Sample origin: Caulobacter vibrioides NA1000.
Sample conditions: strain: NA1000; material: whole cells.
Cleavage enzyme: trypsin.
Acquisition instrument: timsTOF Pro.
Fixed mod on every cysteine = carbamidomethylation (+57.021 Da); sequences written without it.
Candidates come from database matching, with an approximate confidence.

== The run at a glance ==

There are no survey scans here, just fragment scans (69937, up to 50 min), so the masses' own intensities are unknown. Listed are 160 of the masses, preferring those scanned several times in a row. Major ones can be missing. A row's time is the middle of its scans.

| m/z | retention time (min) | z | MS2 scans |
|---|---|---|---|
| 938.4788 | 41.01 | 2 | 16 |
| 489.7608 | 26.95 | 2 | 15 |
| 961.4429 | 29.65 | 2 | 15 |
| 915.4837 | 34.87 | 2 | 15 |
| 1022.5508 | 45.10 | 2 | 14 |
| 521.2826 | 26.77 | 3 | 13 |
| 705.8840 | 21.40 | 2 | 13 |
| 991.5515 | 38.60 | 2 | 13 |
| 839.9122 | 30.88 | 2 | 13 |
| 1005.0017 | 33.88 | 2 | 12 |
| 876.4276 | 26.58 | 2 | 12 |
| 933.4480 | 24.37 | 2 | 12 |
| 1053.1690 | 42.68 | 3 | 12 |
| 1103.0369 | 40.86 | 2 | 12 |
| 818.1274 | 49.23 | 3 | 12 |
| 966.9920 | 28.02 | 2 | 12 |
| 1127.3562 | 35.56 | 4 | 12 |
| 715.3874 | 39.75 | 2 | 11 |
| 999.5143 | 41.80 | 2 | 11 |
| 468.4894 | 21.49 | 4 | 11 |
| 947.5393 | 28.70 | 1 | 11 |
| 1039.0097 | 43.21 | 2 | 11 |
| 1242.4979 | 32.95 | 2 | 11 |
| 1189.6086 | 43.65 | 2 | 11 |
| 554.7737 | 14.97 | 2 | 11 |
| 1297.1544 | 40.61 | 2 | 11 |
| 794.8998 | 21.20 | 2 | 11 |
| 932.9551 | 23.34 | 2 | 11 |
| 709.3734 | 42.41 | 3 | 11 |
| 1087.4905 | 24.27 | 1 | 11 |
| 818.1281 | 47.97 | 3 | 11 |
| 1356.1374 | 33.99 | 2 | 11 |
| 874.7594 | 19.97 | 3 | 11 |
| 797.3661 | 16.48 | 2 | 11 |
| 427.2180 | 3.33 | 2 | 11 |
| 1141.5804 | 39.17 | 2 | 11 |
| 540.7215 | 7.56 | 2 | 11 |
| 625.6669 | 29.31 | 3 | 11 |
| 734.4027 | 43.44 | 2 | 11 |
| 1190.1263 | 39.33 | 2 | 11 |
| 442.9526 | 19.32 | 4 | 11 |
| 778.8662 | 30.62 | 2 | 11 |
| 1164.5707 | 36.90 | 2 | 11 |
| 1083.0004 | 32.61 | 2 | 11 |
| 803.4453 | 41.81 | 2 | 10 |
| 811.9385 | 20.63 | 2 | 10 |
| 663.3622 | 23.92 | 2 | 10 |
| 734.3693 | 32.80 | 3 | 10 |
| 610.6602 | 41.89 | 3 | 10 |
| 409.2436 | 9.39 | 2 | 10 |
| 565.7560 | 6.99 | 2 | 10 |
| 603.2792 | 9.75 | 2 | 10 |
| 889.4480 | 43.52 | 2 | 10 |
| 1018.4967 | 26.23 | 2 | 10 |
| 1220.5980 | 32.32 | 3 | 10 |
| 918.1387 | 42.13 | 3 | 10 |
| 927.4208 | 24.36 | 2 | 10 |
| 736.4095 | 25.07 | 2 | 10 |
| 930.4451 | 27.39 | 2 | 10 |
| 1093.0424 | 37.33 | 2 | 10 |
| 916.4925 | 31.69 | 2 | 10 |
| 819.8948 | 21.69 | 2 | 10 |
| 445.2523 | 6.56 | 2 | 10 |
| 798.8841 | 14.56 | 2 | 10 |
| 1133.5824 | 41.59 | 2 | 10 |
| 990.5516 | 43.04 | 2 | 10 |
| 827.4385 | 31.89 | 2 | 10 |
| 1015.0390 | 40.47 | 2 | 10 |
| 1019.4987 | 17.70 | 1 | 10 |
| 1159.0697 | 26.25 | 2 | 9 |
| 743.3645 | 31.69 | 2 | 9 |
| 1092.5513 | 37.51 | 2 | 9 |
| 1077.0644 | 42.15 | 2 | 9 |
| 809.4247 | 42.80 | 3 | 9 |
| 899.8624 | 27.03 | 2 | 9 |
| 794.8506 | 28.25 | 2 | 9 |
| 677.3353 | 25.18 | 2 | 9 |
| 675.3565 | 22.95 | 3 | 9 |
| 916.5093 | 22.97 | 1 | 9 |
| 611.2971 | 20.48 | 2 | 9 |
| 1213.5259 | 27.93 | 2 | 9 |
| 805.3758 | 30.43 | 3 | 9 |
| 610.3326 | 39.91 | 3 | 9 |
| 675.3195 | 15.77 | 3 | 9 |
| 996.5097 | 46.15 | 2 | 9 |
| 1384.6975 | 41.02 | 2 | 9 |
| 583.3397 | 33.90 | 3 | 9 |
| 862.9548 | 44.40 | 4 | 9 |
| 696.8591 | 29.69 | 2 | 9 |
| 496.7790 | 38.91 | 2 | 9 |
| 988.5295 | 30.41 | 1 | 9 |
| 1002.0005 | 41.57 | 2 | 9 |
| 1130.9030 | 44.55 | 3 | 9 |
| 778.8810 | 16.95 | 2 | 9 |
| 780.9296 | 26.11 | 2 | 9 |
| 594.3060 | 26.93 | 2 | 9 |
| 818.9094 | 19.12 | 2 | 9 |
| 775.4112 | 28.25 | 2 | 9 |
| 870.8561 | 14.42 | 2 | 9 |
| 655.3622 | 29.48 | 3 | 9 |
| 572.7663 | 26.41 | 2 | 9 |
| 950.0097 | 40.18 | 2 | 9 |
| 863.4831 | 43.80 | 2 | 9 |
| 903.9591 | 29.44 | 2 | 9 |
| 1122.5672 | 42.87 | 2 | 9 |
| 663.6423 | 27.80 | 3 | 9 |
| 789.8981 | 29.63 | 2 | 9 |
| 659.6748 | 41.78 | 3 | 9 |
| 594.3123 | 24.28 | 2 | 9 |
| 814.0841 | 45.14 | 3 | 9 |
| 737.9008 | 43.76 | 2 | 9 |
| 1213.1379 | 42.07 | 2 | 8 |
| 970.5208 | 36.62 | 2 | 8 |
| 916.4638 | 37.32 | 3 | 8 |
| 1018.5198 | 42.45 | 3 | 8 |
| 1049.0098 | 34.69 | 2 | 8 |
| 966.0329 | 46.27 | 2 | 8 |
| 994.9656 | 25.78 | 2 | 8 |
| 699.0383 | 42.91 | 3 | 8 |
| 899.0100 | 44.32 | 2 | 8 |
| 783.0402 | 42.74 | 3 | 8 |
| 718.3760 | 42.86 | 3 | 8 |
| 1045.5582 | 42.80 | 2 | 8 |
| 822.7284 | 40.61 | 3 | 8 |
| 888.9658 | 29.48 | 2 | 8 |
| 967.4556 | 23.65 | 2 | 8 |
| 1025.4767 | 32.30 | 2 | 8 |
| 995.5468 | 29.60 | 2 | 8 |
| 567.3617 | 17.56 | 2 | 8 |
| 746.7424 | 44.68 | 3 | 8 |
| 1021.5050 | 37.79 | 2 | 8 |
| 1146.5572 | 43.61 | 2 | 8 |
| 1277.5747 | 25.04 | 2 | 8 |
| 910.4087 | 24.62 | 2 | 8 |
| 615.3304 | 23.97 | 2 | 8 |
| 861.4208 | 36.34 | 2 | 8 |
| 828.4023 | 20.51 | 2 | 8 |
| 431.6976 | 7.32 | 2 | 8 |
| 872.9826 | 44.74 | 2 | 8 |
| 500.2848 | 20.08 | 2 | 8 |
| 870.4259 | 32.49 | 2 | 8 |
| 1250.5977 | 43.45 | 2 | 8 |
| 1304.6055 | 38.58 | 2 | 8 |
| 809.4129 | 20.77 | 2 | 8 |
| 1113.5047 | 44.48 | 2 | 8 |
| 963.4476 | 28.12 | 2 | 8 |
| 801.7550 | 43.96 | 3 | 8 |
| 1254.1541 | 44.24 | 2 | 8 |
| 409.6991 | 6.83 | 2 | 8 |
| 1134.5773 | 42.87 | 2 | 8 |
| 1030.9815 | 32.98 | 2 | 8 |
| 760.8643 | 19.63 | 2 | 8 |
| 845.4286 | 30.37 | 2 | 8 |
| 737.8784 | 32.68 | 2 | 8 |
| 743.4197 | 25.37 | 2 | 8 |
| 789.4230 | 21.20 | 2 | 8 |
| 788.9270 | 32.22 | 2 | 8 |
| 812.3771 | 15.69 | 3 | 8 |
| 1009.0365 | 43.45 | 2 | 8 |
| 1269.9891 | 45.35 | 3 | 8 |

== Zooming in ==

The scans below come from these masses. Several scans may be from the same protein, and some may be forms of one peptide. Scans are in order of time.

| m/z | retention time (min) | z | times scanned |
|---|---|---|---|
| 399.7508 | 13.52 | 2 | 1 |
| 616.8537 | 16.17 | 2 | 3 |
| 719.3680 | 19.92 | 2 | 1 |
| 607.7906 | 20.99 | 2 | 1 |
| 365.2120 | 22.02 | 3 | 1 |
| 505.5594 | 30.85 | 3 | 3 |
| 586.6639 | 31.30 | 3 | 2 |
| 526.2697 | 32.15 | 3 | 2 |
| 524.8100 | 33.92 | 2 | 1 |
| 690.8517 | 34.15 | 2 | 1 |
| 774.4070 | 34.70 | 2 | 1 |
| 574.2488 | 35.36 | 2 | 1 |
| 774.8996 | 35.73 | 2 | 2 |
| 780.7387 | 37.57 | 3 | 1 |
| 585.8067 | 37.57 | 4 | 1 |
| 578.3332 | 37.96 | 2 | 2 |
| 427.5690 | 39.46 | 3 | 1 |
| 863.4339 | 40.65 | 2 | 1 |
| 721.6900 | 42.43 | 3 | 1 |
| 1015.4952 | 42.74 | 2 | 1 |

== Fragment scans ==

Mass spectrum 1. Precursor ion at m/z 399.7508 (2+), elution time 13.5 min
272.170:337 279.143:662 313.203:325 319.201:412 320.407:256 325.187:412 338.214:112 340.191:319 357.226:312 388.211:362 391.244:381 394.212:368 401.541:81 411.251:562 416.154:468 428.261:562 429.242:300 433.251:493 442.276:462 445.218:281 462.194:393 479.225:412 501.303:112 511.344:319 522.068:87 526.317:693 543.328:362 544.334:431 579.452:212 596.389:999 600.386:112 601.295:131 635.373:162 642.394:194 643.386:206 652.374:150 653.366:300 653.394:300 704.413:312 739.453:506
Leading candidate: RVTAPVR (prob. 0.98)
Peak identities:
272.170 337 y5^2+
279.143 662 unknown
313.203 325 unknown
319.201 412 unknown
320.407 256 unknown
325.187 412 unknown
338.214 112 unknown
340.191 319 b3-NH3
357.226 312 b3
388.211 362 unknown
391.244 381 parent-NH3^2+
394.212 368 unknown
401.541 81 unknown
411.251 562 unknown
416.154 468 unknown
428.261 562 b4
429.242 300 unknown
433.251 493 unknown
442.276 462 y4
445.218 281 unknown
462.194 393 unknown
479.225 412 unknown
501.303 112 unknown
511.344 319 unknown
522.068 87 unknown
526.317 693 unknown
543.328 362 y5
544.334 431 unknown
579.452 212 unknown
596.389 999 unknown
600.386 112 unknown
601.295 131 unknown
635.373 162 unknown
642.394 194 y6
643.386 206 unknown
652.374 150 unknown
653.366 300 unknown
653.394 300 unknown
704.413 312 unknown
739.453 506 unknown

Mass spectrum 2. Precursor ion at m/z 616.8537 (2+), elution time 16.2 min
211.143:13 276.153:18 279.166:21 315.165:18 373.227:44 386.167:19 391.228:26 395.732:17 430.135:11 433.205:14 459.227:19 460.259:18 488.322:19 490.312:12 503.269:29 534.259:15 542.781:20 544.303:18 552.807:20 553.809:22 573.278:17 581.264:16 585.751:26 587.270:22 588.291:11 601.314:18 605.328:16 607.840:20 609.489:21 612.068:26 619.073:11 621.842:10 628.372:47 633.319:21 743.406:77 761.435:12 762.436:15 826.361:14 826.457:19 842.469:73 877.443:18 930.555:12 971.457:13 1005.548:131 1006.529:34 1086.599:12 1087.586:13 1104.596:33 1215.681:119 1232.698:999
Leading candidate: KVYVDRPVEK (prob. 0.99)
Peak identities:
211.143 13 b2-NH3
276.153 18 y2
279.166 21 unknown
315.165 18 unknown
373.227 44 b3-H2O
386.167 19 unknown
391.228 26 b3
395.732 17 unknown
430.135 11 unknown
433.205 14 unknown
459.227 19 unknown
460.259 18 unknown
488.322 19 unknown
490.312 12 b4
503.269 29 y8^2+
534.259 15 unknown
542.781 20 unknown
544.303 18 y9-NH3^2+
552.807 20 y9^2+
553.809 22 unknown
573.278 17 unknown
581.264 16 unknown
585.751 26 unknown
587.270 22 unknown
588.291 11 b5-NH3
601.314 18 unknown
605.328 16 b5
607.840 20 parent-H2O^2+
609.489 21 unknown
612.068 26 unknown
619.073 11 unknown
621.842 10 unknown
628.372 47 y5
633.319 21 unknown
743.406 77 y6
761.435 12 b6
762.436 15 unknown
826.361 14 unknown
826.457 19 unknown
842.469 73 y7
877.443 18 unknown
930.555 12 unknown
971.457 13 unknown
1005.548 131 y8
1006.529 34 unknown
1086.599 12 b9
1087.586 13 y9-NH3
1104.596 33 y9
1215.681 119 unknown
1232.698 999 parent

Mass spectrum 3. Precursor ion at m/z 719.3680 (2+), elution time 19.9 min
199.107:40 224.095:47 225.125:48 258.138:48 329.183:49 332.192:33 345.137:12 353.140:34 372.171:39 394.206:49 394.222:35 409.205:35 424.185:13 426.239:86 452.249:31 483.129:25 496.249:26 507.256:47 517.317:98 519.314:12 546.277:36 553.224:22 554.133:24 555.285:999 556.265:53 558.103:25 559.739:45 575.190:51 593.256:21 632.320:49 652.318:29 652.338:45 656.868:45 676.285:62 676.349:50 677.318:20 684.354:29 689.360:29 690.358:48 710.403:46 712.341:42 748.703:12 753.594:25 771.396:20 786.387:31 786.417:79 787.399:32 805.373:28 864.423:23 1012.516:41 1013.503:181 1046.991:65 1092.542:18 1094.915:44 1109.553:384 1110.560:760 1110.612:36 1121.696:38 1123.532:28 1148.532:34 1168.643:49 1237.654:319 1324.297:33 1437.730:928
Leading candidate: none found

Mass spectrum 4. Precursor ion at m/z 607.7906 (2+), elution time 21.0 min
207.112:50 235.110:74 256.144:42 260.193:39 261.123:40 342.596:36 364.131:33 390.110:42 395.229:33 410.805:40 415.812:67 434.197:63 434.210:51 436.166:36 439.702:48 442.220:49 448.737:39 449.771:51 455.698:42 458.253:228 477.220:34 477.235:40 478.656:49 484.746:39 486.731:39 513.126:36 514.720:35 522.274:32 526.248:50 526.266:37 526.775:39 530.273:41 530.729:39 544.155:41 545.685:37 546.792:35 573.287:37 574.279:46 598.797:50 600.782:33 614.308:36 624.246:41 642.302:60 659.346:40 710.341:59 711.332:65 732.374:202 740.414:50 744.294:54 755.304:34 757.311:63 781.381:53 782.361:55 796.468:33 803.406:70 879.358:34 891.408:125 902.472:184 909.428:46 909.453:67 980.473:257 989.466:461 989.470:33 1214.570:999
Leading candidate: YAAQAHDPWR (prob. 0.99)
Peak identities:
207.112 50 a2
235.110 74 b2
256.144 42 unknown
260.193 39 unknown
261.123 40 unknown
342.596 36 unknown
364.131 33 unknown
390.110 42 unknown
395.229 33 unknown
410.805 40 unknown
415.812 67 unknown
434.197 63 b4
434.210 51 unknown
436.166 36 unknown
439.702 48 unknown
442.220 49 unknown
448.737 39 unknown
449.771 51 unknown
455.698 42 unknown
458.253 228 y3
477.220 34 unknown
477.235 40 unknown
478.656 49 unknown
484.746 39 unknown
486.731 39 unknown
513.126 36 unknown
514.720 35 unknown
522.274 32 unknown
526.248 50 unknown
526.266 37 y9^2+
526.775 39 unknown
530.273 41 unknown
530.729 39 unknown
544.155 41 unknown
545.685 37 unknown
546.792 35 unknown
573.287 37 y4
574.279 46 unknown
598.797 50 unknown
600.782 33 unknown
614.308 36 a6
624.246 41 unknown
642.302 60 b6
659.346 40 unknown
710.341 59 y5
711.332 65 unknown
732.374 202 unknown
740.414 50 unknown
744.294 54 unknown
755.304 34 unknown
757.311 63 unknown
781.381 53 y6
782.361 55 unknown
796.468 33 unknown
803.406 70 unknown
879.358 34 unknown
891.408 125 y7-H2O
902.472 184 unknown
909.428 46 y7
909.453 67 unknown
980.473 257 y8
989.466 461 unknown
989.470 33 unknown
1214.570 999 parent

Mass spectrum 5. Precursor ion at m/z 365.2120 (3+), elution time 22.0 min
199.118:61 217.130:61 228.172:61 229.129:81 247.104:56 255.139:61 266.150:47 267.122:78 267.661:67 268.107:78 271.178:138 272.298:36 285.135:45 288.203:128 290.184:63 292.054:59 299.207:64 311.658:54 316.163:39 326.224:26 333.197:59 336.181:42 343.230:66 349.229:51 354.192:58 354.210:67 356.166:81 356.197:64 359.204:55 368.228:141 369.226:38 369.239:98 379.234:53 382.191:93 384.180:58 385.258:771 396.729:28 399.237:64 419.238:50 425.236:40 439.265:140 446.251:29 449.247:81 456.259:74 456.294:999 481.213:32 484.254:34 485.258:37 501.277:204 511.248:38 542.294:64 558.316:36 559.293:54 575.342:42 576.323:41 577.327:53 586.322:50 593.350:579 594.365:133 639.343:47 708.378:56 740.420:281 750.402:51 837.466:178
Leading candidate: KGAPFHAPLR (prob. 0.99)
Peak identities:
199.118 61 unknown
217.130 61 unknown
228.172 61 unknown
229.129 81 unknown
247.104 56 unknown
255.139 61 unknown
266.150 47 unknown
267.122 78 unknown
267.661 67 unknown
268.107 78 unknown
271.178 138 y2-NH3
272.298 36 unknown
285.135 45 internal FH
288.203 128 y2
290.184 63 unknown
292.054 59 unknown
299.207 64 unknown
311.658 54 unknown
316.163 39 internal APF
326.224 26 unknown
333.197 59 unknown
336.181 42 unknown
343.230 66 unknown
349.229 51 unknown
354.192 58 unknown
354.210 67 b4
356.166 81 unknown
356.197 64 unknown
359.204 55 parent-H2O^3+
368.228 141 y3-NH3
369.226 38 unknown
369.239 98 unknown
379.234 53 unknown
382.191 93 unknown
384.180 58 unknown
385.258 771 y3
396.729 28 unknown
399.237 64 unknown
419.238 50 y7^2+
425.236 40 unknown
439.265 140 y4-NH3
446.251 29 y8-NH3^2+
449.247 81 unknown
456.259 74 unknown
456.294 999 y4
481.213 32 unknown
484.254 34 b5-NH3
485.258 37 unknown
501.277 204 b5
511.248 38 unknown
542.294 64 unknown
558.316 36 unknown
559.293 54 unknown
575.342 42 unknown
576.323 41 y5-NH3
577.327 53 unknown
586.322 50 unknown
593.350 579 y5
594.365 133 unknown
639.343 47 unknown
708.378 56 unknown
740.420 281 y6
750.402 51 unknown
837.466 178 y7

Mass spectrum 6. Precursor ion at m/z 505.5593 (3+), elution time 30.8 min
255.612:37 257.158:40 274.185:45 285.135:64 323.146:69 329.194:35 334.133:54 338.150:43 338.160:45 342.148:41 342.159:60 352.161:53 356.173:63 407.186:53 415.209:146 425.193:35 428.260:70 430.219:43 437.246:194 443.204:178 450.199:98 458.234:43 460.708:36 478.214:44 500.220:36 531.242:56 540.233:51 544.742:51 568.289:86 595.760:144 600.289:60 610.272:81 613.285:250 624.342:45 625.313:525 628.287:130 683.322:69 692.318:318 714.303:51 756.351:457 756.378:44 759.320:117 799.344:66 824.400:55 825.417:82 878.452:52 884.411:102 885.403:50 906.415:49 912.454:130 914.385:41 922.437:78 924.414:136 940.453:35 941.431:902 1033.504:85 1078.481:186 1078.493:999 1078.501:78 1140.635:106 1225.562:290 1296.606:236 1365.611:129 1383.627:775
Leading candidate: MSAFHGQMGMYVR (prob. 0.99)
Peak identities:
255.612 37 unknown
257.158 40 y2-NH3
274.185 45 y2
285.135 64 internal FH
323.146 69 internal HGQ
329.194 35 unknown
334.133 54 unknown
338.150 43 unknown
338.160 45 unknown
342.148 41 unknown
342.159 60 unknown
352.161 53 unknown
356.173 63 internal AFH
407.186 53 unknown
415.209 146 unknown
425.193 35 unknown
428.260 70 unknown
430.219 43 unknown
437.246 194 y3
443.204 178 internal SAFH
450.199 98 unknown
458.234 43 unknown
460.708 36 unknown
478.214 44 unknown
500.220 36 unknown
531.242 56 y9-NH3^2+
540.233 51 unknown
544.742 51 unknown
568.289 86 y4
595.760 144 unknown
600.289 60 unknown
610.272 81 unknown
613.285 250 y10^2+
624.342 45 unknown
625.313 525 y5
628.287 130 unknown
683.322 69 y12-H2O^2+
692.318 318 y12^2+
714.303 51 unknown
756.351 457 y6
756.378 44 unknown
759.320 117 b7
799.344 66 unknown
824.400 55 unknown
825.417 82 unknown
878.452 52 unknown
884.411 102 y7
885.403 50 unknown
906.415 49 unknown
912.454 130 unknown
914.385 41 unknown
922.437 78 unknown
924.414 136 y8-NH3
940.453 35 unknown
941.431 902 y8
1033.504 85 unknown
1078.481 186 unknown
1078.493 999 y9
1078.501 78 unknown
1140.635 106 unknown
1225.562 290 y10
1296.606 236 y11
1365.611 129 y12-H2O
1383.627 775 y12

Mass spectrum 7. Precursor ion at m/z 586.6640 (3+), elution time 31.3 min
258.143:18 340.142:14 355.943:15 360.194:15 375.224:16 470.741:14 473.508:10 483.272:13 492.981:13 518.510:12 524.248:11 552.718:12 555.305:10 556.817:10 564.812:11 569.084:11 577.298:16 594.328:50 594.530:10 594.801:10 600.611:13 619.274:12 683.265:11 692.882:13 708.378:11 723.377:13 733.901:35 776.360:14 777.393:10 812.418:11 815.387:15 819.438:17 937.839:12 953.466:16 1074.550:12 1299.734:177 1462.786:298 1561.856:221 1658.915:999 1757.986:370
Leading candidate: VPVYIDRPTTQIVEK (prob. 0.90)
Peak identities:
258.143 18 y2-H2O
340.142 14 unknown
355.943 15 unknown
360.194 15 internal PVY
375.224 16 y3
470.741 14 unknown
473.508 10 unknown
483.272 13 unknown
492.981 13 unknown
518.510 12 unknown
524.248 11 unknown
552.718 12 unknown
555.305 10 unknown
556.817 10 unknown
564.812 11 unknown
569.084 11 unknown
577.298 16 unknown
594.328 50 unknown
594.530 10 unknown
594.801 10 unknown
600.611 13 unknown
619.274 12 unknown
683.265 11 unknown
692.882 13 unknown
708.378 11 unknown
723.377 13 y12-NH3^2+
733.901 35 unknown
776.360 14 unknown
777.393 10 unknown
812.418 11 unknown
815.387 15 unknown
819.438 17 unknown
937.839 12 unknown
953.466 16 unknown
1074.550 12 unknown
1299.734 177 y11
1462.786 298 y12
1561.856 221 y13
1658.915 999 y14
1757.986 370 parent

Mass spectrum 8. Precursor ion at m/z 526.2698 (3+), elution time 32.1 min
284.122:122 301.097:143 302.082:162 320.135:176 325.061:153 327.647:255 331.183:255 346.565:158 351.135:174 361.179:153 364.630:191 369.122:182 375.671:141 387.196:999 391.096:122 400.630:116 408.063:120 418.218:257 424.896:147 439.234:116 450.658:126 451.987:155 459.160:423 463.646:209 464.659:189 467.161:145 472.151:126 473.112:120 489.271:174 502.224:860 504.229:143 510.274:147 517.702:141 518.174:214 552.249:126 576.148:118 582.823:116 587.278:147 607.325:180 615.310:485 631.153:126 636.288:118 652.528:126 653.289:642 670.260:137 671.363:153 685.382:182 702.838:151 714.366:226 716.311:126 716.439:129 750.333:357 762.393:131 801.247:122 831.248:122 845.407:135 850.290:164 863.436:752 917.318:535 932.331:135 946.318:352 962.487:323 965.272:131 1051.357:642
Leading candidate: TEVHADPLVIDPDR (prob. 0.90)
Peak identities:
284.122 122 internal ADP
301.097 143 unknown
302.082 162 unknown
320.135 176 unknown
325.061 153 unknown
327.647 255 unknown
331.183 255 unknown
346.565 158 unknown
351.135 174 unknown
361.179 153 unknown
364.630 191 unknown
369.122 182 unknown
375.671 141 b7^2+
387.196 999 y3
391.096 122 unknown
400.630 116 unknown
408.063 120 unknown
418.218 257 unknown
424.896 147 unknown
439.234 116 unknown
450.658 126 unknown
451.987 155 unknown
459.160 423 unknown
463.646 209 unknown
464.659 189 unknown
467.161 145 unknown
472.151 126 unknown
473.112 120 unknown
489.271 174 unknown
502.224 860 y4
504.229 143 unknown
510.274 147 unknown
517.702 141 unknown
518.174 214 unknown
552.249 126 unknown
576.148 118 unknown
582.823 116 unknown
587.278 147 unknown
607.325 180 unknown
615.310 485 y5
631.153 126 unknown
636.288 118 unknown
652.528 126 unknown
653.289 642 b6
670.260 137 unknown
671.363 153 unknown
685.382 182 unknown
702.838 151 unknown
714.366 226 y6
716.311 126 unknown
716.439 129 unknown
750.333 357 b7
762.393 131 unknown
801.247 122 unknown
831.248 122 unknown
845.407 135 b8-H2O
850.290 164 unknown
863.436 752 b8
917.318 535 unknown
932.331 135 unknown
946.318 352 unknown
962.487 323 b9
965.272 131 unknown
1051.357 642 unknown

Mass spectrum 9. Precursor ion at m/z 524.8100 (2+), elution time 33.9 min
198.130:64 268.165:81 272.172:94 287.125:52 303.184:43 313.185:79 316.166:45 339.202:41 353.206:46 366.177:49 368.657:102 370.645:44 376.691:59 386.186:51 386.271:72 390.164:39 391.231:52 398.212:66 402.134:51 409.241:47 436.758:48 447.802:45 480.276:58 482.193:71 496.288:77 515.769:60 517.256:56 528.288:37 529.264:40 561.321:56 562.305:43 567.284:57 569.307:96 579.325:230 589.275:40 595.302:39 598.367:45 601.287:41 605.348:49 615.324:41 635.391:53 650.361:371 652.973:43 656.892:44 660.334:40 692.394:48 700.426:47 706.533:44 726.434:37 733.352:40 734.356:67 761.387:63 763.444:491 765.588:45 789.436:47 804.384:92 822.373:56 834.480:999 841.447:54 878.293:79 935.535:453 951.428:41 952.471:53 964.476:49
Leading candidate: ITALAQIYR (prob. 0.99)
Peak identities:
198.130 64 unknown
268.165 81 b3-H2O
272.172 94 unknown
287.125 52 unknown
303.184 43 unknown
313.185 79 internal LAQ
316.166 45 unknown
339.202 41 unknown
353.206 46 unknown
366.177 49 unknown
368.657 102 unknown
370.645 44 unknown
376.691 59 unknown
386.186 51 unknown
386.271 72 unknown
390.164 39 unknown
391.231 52 unknown
398.212 66 unknown
402.134 51 unknown
409.241 47 unknown
436.758 48 unknown
447.802 45 unknown
480.276 58 unknown
482.193 71 unknown
496.288 77 unknown
515.769 60 unknown
517.256 56 unknown
528.288 37 unknown
529.264 40 unknown
561.321 56 unknown
562.305 43 y4-NH3
567.284 57 unknown
569.307 96 unknown
579.325 230 y4
589.275 40 unknown
595.302 39 unknown
598.367 45 unknown
601.287 41 unknown
605.348 49 unknown
615.324 41 unknown
635.391 53 unknown
650.361 371 y5
652.973 43 unknown
656.892 44 unknown
660.334 40 unknown
692.394 48 unknown
700.426 47 unknown
706.533 44 unknown
726.434 37 unknown
733.352 40 unknown
734.356 67 unknown
761.387 63 unknown
763.444 491 y6
765.588 45 unknown
789.436 47 unknown
804.384 92 unknown
822.373 56 unknown
834.480 999 y7
841.447 54 unknown
878.293 79 unknown
935.535 453 y8
951.428 41 unknown
952.471 53 unknown
964.476 49 unknown

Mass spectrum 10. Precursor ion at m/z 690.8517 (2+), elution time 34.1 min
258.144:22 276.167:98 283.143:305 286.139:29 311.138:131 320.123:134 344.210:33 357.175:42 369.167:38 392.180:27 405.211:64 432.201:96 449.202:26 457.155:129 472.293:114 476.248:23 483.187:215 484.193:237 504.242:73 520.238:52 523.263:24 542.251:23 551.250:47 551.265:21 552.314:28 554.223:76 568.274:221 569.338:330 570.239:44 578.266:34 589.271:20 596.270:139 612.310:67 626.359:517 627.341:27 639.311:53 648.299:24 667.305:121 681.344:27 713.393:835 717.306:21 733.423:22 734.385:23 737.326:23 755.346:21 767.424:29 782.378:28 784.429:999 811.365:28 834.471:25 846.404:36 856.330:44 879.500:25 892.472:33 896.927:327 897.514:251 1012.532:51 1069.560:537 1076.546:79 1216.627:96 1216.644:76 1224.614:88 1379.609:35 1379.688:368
Leading candidate: no reliable match
Some peaks fit a peptide that may have been co-isolated: YFGDIASGPPVTR (2+, m/z 690.35): 276.167 y2; 311.138 b2; 483.187 b4; 569.338 y5; 596.270 b5; 626.359 y6; 667.305 b6; 713.393 y7; 784.429 y8; 811.365 b8; 897.514 y9; 1069.560 y11; 1216.627 y12

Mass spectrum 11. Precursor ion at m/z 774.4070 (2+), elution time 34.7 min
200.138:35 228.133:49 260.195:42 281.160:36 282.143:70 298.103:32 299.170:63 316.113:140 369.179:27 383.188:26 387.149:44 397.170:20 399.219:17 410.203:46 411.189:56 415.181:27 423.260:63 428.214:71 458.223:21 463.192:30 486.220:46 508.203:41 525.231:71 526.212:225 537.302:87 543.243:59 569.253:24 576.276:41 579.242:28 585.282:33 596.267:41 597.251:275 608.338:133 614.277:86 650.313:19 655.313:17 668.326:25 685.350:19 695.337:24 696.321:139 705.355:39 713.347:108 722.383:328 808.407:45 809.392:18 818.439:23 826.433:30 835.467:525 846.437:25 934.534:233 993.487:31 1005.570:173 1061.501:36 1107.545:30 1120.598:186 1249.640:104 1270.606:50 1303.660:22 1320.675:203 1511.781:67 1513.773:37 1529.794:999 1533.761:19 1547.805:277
Leading candidate: QVAEDAVLNANYIK (prob. 0.99)
Peak identities:
200.138 35 a2
228.133 49 b2
260.195 42 y2
281.160 36 b3-H2O
282.143 70 b3-NH3
298.103 32 internal AED-H2O
299.170 63 b3
316.113 140 internal AED
369.179 27 unknown
383.188 26 unknown
387.149 44 internal AEDA
397.170 20 unknown
399.219 17 unknown
410.203 46 b4-H2O
411.189 56 b4-NH3
415.181 27 internal VAED
423.260 63 y3
428.214 71 b4
458.223 21 unknown
463.192 30 internal NANY
486.220 46 unknown
508.203 41 unknown
525.231 71 b5-H2O
526.212 225 b5-NH3
537.302 87 y4
543.243 59 b5
569.253 24 unknown
576.276 41 unknown
579.242 28 unknown
585.282 33 unknown
596.267 41 b6-H2O
597.251 275 b6-NH3
608.338 133 y5
614.277 86 b6
650.313 19 unknown
655.313 17 unknown
668.326 25 unknown
685.350 19 a7
695.337 24 b7-H2O
696.321 139 b7-NH3
705.355 39 y6-NH3
713.347 108 b7
722.383 328 y6
808.407 45 unknown
809.392 18 unknown
818.439 23 y7-NH3
826.433 30 b8
835.467 525 y7
846.437 25 unknown
934.534 233 y8
993.487 31 unknown
1005.570 173 y9
1061.501 36 unknown
1107.545 30 b11-H2O
1120.598 186 y10
1249.640 104 y11
1270.606 50 b12-H2O
1303.660 22 y12-NH3
1320.675 203 y12
1511.781 67 unknown
1513.773 37 unknown
1529.794 999 unknown
1533.761 19 unknown
1547.805 277 parent

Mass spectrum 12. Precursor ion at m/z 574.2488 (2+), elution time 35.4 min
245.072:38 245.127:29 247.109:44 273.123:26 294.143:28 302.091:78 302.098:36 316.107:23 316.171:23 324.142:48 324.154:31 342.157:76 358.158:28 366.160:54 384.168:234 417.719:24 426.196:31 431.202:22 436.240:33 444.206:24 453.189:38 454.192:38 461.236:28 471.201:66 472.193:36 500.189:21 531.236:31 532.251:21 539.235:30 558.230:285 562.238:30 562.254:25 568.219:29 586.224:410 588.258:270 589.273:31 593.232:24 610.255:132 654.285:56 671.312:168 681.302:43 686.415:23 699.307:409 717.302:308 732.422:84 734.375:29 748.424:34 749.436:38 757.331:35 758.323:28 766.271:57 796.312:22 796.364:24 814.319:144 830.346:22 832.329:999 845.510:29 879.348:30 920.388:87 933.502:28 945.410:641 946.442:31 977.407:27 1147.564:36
Leading candidate: AMIDEGFHPM (prob. 0.99)
Peak identities:
245.072 38 unknown
245.127 29 unknown
247.109 44 y2
273.123 26 unknown
294.143 28 unknown
302.091 78 unknown
302.098 36 internal DEG
316.107 23 unknown
316.171 23 b3
324.142 48 unknown
324.154 31 unknown
342.157 76 internal GFH
358.158 28 internal IDE
366.160 54 y3-H2O
384.168 234 y3
417.719 24 unknown
426.196 31 unknown
431.202 22 unknown
436.240 33 unknown
444.206 24 unknown
453.189 38 unknown
454.192 38 unknown
461.236 28 unknown
471.201 66 internal EGFH
472.193 36 unknown
500.189 21 unknown
531.236 31 y4
532.251 21 unknown
539.235 30 unknown
558.230 285 unknown
562.238 30 unknown
562.254 25 unknown
568.219 29 unknown
586.224 410 unknown
588.258 270 y5
589.273 31 unknown
593.232 24 unknown
610.255 132 unknown
654.285 56 unknown
671.312 168 unknown
681.302 43 unknown
686.415 23 unknown
699.307 409 unknown
717.302 308 y6
732.422 84 unknown
734.375 29 unknown
748.424 34 unknown
749.436 38 unknown
757.331 35 unknown
758.323 28 unknown
766.271 57 unknown
796.312 22 unknown
796.364 24 unknown
814.319 144 y7-H2O
830.346 22 unknown
832.329 999 y7
845.510 29 unknown
879.348 30 unknown
920.388 87 unknown
933.502 28 unknown
945.410 641 y8
946.442 31 unknown
977.407 27 unknown
1147.564 36 unknown

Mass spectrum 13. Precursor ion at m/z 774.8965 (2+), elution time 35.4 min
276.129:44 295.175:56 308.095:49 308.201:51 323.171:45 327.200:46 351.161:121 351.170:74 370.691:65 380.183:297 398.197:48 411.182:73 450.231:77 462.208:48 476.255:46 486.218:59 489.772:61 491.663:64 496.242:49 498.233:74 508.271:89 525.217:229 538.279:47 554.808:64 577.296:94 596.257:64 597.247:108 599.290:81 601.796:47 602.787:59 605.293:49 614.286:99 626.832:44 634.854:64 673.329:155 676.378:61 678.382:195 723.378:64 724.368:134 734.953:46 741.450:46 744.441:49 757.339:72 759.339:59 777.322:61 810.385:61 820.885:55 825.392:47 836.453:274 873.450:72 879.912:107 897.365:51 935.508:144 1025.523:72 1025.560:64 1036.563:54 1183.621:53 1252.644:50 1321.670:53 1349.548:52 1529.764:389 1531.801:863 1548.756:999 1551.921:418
Leading candidate: QVAEDAVLNAN[+0.9840]YIK (prob. 0.40); alternatively QVAEDAVLN[+0.9840]ANYIK (prob. 0.15)
Too few site-determining ions to place the modification firmly.
Peak identities, assuming the first:
276.129 44 unknown
295.175 56 unknown
308.095 49 unknown
308.201 51 unknown
323.171 45 unknown
327.200 46 unknown
351.161 121 unknown
351.170 74 unknown
370.691 65 unknown
380.183 297 unknown
398.197 48 unknown
411.182 73 b4-NH3
450.231 77 unknown
462.208 48 unknown
476.255 46 unknown
486.218 59 unknown
489.772 61 unknown
491.663 64 unknown
496.242 49 unknown
498.233 74 unknown
508.271 89 unknown
525.217 229 unknown
538.279 47 y4
554.808 64 unknown
577.296 94 unknown
596.257 64 b6-H2O
597.247 108 b6-NH3
599.290 81 unknown
601.796 47 unknown
602.787 59 unknown
605.293 49 unknown
614.286 99 b6
626.832 44 unknown
634.854 64 unknown
673.329 155 unknown
676.378 61 unknown
678.382 195 unknown
723.378 64 y6
724.368 134 unknown
734.953 46 unknown
741.450 46 unknown
744.441 49 unknown
757.339 72 unknown
759.339 59 unknown
777.322 61 unknown
810.385 61 unknown
820.885 55 unknown
825.392 47 unknown
836.453 274 y7
873.450 72 unknown
879.912 107 unknown
897.365 51 unknown
935.508 144 y8
1025.523 72 unknown
1025.560 64 unknown
1036.563 54 unknown
1183.621 53 unknown
1252.644 50 unknown
1321.670 53 y12
1349.548 52 unknown
1529.764 389 unknown
1531.801 863 unknown
1548.756 999 unknown
1551.921 418 unknown

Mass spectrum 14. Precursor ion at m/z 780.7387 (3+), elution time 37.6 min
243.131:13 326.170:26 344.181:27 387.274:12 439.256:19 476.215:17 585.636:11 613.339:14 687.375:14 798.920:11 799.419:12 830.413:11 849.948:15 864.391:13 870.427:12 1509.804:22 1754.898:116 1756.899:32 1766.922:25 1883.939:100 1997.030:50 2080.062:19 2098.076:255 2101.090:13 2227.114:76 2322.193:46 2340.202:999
Leading candidate: IETIEGTSHFLPMERPDLVR (prob. 0.90)
Peak identities:
243.131 13 b2
326.170 26 b3-H2O
344.181 27 b3
387.274 12 y3
439.256 19 b4-H2O
476.215 17 unknown
585.636 11 unknown
613.339 14 y10^2+
687.375 14 unknown
798.920 11 y13^2+
799.419 12 y13^2+ M+1
830.413 11 unknown
849.948 15 unknown
864.391 13 unknown
870.427 12 unknown
1509.804 22 y12
1754.898 116 y15
1756.899 32 unknown
1766.922 25 unknown
1883.939 100 y16
1997.030 50 y17
2080.062 19 y18-H2O
2098.076 255 y18
2101.090 13 unknown
2227.114 76 y19
2322.193 46 unknown
2340.202 999 parent

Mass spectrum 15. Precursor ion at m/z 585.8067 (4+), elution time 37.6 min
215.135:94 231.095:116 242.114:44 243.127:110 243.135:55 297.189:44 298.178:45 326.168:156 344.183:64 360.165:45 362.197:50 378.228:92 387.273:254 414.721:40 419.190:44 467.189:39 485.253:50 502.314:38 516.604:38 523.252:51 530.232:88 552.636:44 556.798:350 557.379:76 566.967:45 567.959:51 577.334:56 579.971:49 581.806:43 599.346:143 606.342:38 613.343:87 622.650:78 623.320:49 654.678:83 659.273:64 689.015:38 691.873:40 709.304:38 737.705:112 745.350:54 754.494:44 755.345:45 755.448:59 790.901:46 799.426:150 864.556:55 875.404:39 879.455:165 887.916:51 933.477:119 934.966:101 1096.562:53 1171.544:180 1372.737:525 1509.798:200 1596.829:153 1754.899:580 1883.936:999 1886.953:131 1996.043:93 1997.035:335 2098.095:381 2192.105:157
Same neutral mass as scan 14, at another charge and at about the same time. Recurring here: scan 14's b3, y3, y10^2+, y12, y15, y16, y17 and y18.
Leading candidate: IETIEGTSHFLPMERPDLVR (prob. 0.99)
Peak identities:
215.135 94 a2
231.095 116 unknown
242.114 44 unknown
243.127 110 unknown
243.135 55 b2
297.189 44 unknown
298.178 45 unknown
326.168 156 b3-H2O
344.183 64 b3
360.165 45 unknown
362.197 50 unknown
378.228 92 y6^2+
387.273 254 y3
414.721 40 unknown
419.190 44 unknown
467.189 39 unknown
485.253 50 internal SHFL
502.314 38 unknown
516.604 38 unknown
523.252 51 unknown
530.232 88 unknown
552.636 44 unknown
556.798 350 y9^2+
557.379 76 unknown
566.967 45 unknown
567.959 51 unknown
577.334 56 unknown
579.971 49 unknown
581.806 43 unknown
599.346 143 y5
606.342 38 unknown
613.343 87 y10^2+
622.650 78 unknown
623.320 49 unknown
654.678 83 unknown
659.273 64 unknown
689.015 38 unknown
691.873 40 unknown
709.304 38 unknown
737.705 112 unknown
745.350 54 unknown
754.494 44 unknown
755.345 45 unknown
755.448 59 y6
790.901 46 unknown
799.426 150 unknown
864.556 55 unknown
875.404 39 unknown
879.455 165 unknown
887.916 51 unknown
933.477 119 y16-H2O^2+
934.966 101 unknown
1096.562 53 unknown
1171.544 180 unknown
1372.737 525 y11
1509.798 200 y12
1596.829 153 y13
1754.899 580 y15
1883.936 999 y16
1886.953 131 unknown
1996.043 93 unknown
1997.035 335 y17
2098.095 381 y18
2192.105 157 unknown

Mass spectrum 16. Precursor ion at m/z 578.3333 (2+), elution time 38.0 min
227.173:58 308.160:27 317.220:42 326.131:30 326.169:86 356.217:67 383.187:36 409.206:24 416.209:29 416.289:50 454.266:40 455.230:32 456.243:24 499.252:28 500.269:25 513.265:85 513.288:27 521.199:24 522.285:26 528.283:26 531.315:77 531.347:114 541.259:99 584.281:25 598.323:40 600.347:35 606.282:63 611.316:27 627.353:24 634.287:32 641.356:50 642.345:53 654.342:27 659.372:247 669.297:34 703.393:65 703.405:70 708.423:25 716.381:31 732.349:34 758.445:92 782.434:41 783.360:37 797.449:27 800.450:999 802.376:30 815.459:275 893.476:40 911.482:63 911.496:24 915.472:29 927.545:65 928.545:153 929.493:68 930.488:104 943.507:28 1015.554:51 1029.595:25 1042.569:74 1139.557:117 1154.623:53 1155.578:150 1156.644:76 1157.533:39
Leading candidate: none found

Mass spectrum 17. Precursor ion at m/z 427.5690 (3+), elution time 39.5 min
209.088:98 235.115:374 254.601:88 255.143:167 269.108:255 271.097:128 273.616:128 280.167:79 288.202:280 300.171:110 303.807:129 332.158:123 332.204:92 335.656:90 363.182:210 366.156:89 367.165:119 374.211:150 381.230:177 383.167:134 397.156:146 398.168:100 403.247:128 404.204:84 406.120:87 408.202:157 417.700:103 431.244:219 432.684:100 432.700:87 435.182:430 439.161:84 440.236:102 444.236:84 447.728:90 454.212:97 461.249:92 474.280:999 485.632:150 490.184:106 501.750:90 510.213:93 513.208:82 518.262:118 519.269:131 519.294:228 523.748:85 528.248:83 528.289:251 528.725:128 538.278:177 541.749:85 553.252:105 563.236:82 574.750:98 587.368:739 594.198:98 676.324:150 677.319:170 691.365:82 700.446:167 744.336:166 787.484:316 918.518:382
Leading candidate: GAPHMSILWLR (prob. 0.99)
Peak identities:
209.088 98 unknown
235.115 374 unknown
254.601 88 unknown
255.143 167 unknown
269.108 255 unknown
271.097 128 unknown
273.616 128 unknown
280.167 79 unknown
288.202 280 y2
300.171 110 unknown
303.807 129 unknown
332.158 123 unknown
332.204 92 unknown
335.656 90 unknown
363.182 210 b4
366.156 89 internal PHM
367.165 119 unknown
374.211 150 unknown
381.230 177 unknown
383.167 134 unknown
397.156 146 unknown
398.168 100 unknown
403.247 128 unknown
404.204 84 unknown
406.120 87 unknown
408.202 157 unknown
417.700 103 unknown
431.244 219 unknown
432.684 100 unknown
432.700 87 unknown
435.182 430 unknown
439.161 84 unknown
440.236 102 unknown
444.236 84 unknown
447.728 90 unknown
454.212 97 unknown
461.249 92 unknown
474.280 999 y3
485.632 150 unknown
490.184 106 unknown
501.750 90 unknown
510.213 93 unknown
513.208 82 unknown
518.262 118 unknown
519.269 131 unknown
519.294 228 y8-H2O^2+
523.748 85 unknown
528.248 83 unknown
528.289 251 y8^2+
528.725 128 unknown
538.278 177 unknown
541.749 85 unknown
553.252 105 unknown
563.236 82 b6-H2O
574.750 98 unknown
587.368 739 y4
594.198 98 unknown
676.324 150 b7-H2O
677.319 170 unknown
691.365 82 unknown
700.446 167 y5
744.336 166 unknown
787.484 316 y6
918.518 382 y7

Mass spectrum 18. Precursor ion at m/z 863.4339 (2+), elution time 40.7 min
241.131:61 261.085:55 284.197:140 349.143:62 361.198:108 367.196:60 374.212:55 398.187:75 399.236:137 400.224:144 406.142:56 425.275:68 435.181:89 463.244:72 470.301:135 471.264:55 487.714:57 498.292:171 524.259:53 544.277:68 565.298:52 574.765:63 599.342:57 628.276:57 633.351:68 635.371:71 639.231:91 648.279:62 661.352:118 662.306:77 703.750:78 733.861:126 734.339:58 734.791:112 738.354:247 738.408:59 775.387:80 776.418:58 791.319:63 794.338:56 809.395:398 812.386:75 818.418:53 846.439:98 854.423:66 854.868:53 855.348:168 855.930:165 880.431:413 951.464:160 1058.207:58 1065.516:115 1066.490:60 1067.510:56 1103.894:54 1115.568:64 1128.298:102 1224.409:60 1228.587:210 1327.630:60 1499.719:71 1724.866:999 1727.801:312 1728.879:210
Leading candidate: LIGDVYNAAAVDYWR (prob. 0.99)
Peak identities:
241.131 61 unknown
261.085 55 unknown
284.197 140 b3
349.143 62 unknown
361.198 108 y2
367.196 60 unknown
374.212 55 unknown
398.187 75 unknown
399.236 137 unknown
400.224 144 unknown
406.142 56 unknown
425.275 68 unknown
435.181 89 unknown
463.244 72 unknown
470.301 135 unknown
471.264 55 unknown
487.714 57 unknown
498.292 171 b5
524.259 53 y3
544.277 68 unknown
565.298 52 unknown
574.765 63 unknown
599.342 57 unknown
628.276 57 unknown
633.351 68 unknown
635.371 71 unknown
639.231 91 unknown
648.279 62 unknown
661.352 118 b6
662.306 77 unknown
703.750 78 unknown
733.861 126 unknown
734.339 58 unknown
734.791 112 unknown
738.354 247 y5
738.408 59 unknown
775.387 80 b7
776.418 58 unknown
791.319 63 unknown
794.338 56 unknown
809.395 398 y6
812.386 75 unknown
818.418 53 unknown
846.439 98 b8
854.423 66 parent-H2O^2+
854.868 53 unknown
855.348 168 unknown
855.930 165 unknown
880.431 413 y7
951.464 160 y8
1058.207 58 unknown
1065.516 115 y9
1066.490 60 unknown
1067.510 56 unknown
1103.894 54 unknown
1115.568 64 unknown
1128.298 102 unknown
1224.409 60 unknown
1228.587 210 y10
1327.630 60 y11
1499.719 71 y13
1724.866 999 unknown
1727.801 312 unknown
1728.879 210 unknown

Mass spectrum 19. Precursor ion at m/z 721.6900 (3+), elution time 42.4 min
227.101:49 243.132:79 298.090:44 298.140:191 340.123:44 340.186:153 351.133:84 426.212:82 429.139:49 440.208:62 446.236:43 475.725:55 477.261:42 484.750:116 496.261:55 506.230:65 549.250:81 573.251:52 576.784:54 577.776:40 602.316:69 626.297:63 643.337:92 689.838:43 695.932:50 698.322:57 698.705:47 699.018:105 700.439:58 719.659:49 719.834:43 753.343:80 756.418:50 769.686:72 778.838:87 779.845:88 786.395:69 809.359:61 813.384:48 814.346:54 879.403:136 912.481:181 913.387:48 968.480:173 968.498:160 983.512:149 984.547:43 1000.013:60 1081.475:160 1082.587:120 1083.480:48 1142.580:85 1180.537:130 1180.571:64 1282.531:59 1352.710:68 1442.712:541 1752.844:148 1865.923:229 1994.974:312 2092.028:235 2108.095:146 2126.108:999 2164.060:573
Leading candidate: APEILECHMVAGGFDYLIK (prob. 0.99)
Peak identities:
227.101 49 unknown
243.132 79 unknown
298.090 44 unknown
298.140 191 b3
340.123 44 unknown
340.186 153 internal PEI
351.133 84 unknown
426.212 82 unknown
429.139 49 internal CHM
440.208 62 unknown
446.236 43 unknown
475.725 55 b8^2+
477.261 42 unknown
484.750 116 unknown
496.261 55 unknown
506.230 65 unknown
549.250 81 unknown
573.251 52 unknown
576.784 54 unknown
577.776 40 unknown
602.316 69 unknown
626.297 63 b11^2+
643.337 92 unknown
689.838 43 unknown
695.932 50 unknown
698.322 57 unknown
698.705 47 unknown
699.018 105 unknown
700.439 58 unknown
719.659 49 unknown
719.834 43 unknown
753.343 80 unknown
756.418 50 unknown
769.686 72 unknown
778.838 87 unknown
779.845 88 unknown
786.395 69 unknown
809.359 61 unknown
813.384 48 b7
814.346 54 unknown
879.403 136 unknown
912.481 181 y8
913.387 48 unknown
968.480 173 unknown
968.498 160 unknown
983.512 149 y9
984.547 43 unknown
1000.013 60 unknown
1081.475 160 b9
1082.587 120 y10
1083.480 48 unknown
1142.580 85 unknown
1180.537 130 b10
1180.571 64 unknown
1282.531 59 unknown
1352.710 68 unknown
1442.712 541 unknown
1752.844 148 y15
1865.923 229 y16
1994.974 312 y17
2092.028 235 y18
2108.095 146 unknown
2126.108 999 unknown
2164.060 573 unknown

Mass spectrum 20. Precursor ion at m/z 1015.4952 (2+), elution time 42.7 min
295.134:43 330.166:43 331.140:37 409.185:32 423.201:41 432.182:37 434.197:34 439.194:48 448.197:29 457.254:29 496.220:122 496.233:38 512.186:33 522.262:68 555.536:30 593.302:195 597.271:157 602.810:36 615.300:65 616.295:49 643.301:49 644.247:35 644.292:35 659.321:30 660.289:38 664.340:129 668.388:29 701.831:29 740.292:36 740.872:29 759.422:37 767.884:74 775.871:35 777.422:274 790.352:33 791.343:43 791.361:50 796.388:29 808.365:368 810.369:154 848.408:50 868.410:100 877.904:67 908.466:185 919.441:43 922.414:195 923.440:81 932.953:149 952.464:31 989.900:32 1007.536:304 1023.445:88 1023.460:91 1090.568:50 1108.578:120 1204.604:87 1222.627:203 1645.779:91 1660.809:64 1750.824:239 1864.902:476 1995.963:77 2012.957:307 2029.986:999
Leading candidate: LGDHVAAIMVTNPNTCGLF (prob. 0.99)
Peak identities:
295.134 43 unknown
330.166 43 unknown
331.140 37 unknown
409.185 32 internal GDHV
423.201 41 b4
432.182 37 unknown
434.197 34 unknown
439.194 48 unknown
448.197 29 unknown
457.254 29 unknown
496.220 122 y4
496.233 38 unknown
512.186 33 unknown
522.262 68 b5
555.536 30 unknown
593.302 195 b6
597.271 157 y5
602.810 36 b12-H2O^2+
615.300 65 unknown
616.295 49 unknown
643.301 49 unknown
644.247 35 unknown
644.292 35 unknown
659.321 30 unknown
660.289 38 unknown
664.340 129 b7
668.388 29 unknown
701.831 29 unknown
740.292 36 unknown
740.872 29 unknown
759.422 37 b8-H2O
767.884 74 b15^2+
775.871 35 unknown
777.422 274 b8
790.352 33 y7-H2O
791.343 43 y7-NH3
791.361 50 unknown
796.388 29 unknown
808.365 368 y7
810.369 154 unknown
848.408 50 unknown
868.410 100 unknown
877.904 67 unknown
908.466 185 b9
919.441 43 unknown
922.414 195 y8
923.440 81 unknown
932.953 149 b18^2+
952.464 31 unknown
989.900 32 unknown
1007.536 304 b10
1023.445 88 unknown
1023.460 91 y9
1090.568 50 b11-H2O
1108.578 120 b11
1204.604 87 b12-H2O
1222.627 203 b12
1645.779 91 unknown
1660.809 64 unknown
1750.824 239 unknown
1864.902 476 b18
1995.963 77 unknown
2012.957 307 unknown
2029.986 999 parent

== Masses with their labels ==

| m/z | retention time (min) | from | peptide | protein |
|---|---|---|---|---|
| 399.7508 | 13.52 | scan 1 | RVTAPVR | Alpha/beta hydrolase superfamily protein (A0A0H3C6M5) |
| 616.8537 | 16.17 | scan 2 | KVYVDRPVEK | Articulin (A0A0H3C5D9) |
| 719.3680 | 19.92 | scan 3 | no label | - |
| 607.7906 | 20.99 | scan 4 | YAAQAHDPWR | Alpha/beta hydrolase superfamily protein (A0A0H3C6M5) |
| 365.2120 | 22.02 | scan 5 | KGAPFHAPLR | gcvPB |
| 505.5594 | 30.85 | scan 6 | MSAFHGQMGMYVR | gcvPB |
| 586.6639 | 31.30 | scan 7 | VPVYIDRPTTQIVEK | Articulin (A0A0H3C5D9) |
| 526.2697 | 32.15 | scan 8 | TEVHADPLVIDPDR | phyK |
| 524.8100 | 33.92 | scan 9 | ITALAQIYR | phyK |
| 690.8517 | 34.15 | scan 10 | no label | - |
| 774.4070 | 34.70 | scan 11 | QVAEDAVLNANYIK | gcvPB |
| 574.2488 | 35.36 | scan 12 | AMIDEGFHPM | gcvPB |
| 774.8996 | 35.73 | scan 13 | QVAEDAVLNAN[+0.9840]YIK (only a guess) | gcvPB, if the peptide is right |
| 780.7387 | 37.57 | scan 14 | IETIEGTSHFLPMERPDLVR | Alpha/beta hydrolase superfamily protein (A0A0H3C6M5) |
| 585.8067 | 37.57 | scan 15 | IETIEGTSHFLPMERPDLVR | Alpha/beta hydrolase superfamily protein (A0A0H3C6M5) |
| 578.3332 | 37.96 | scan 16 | no label | - |
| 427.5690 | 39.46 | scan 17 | GAPHMSILWLR | mopJ |
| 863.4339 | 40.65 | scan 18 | LIGDVYNAAAVDYWR | mopJ |
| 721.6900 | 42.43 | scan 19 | APEILECHMVAGGFDYLIK | putR |
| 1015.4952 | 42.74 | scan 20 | LGDHVAAIMVTNPNTCGLF | gcvPB |

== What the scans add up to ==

- Scans 1, 4, 14 and 15: 3 peptides of Alpha/beta hydrolase superfamily protein (CCNA_00360, A0A0H3C6M5). These scans cover residues 224-233, 237-243 and 268-287 of its 296 residues.
- Scans 2 and 7: 2 peptides of Articulin (CCNA_00711, A0A0H3C5D9). These scans cover residues 64-78 and 111-120 of its 366 residues.
- Scans 5, 6, 11, 12 and 20: 5 peptides of Probable glycine dehydrogenase (decarboxylating) subunit 2 (gcvPB, Q9A354). These scans cover residues 230-248, 352-364, 379-392, 432-441 and 489-498 of its 524 residues. Scan 13 may belong here too.
- Scans 8 and 9: 2 peptides of histidine kinase (phyK, A0A0H3CDH4). These scans cover residues 407-415 and 455-468 of its 567 residues.
- Scans 17 and 18: 2 peptides of PAS-family motility and cell cycle regulatory protein MopJ (mopJ, A0A0H3C6X2). These scans cover residues 85-99 and 122-132 of its 165 residues.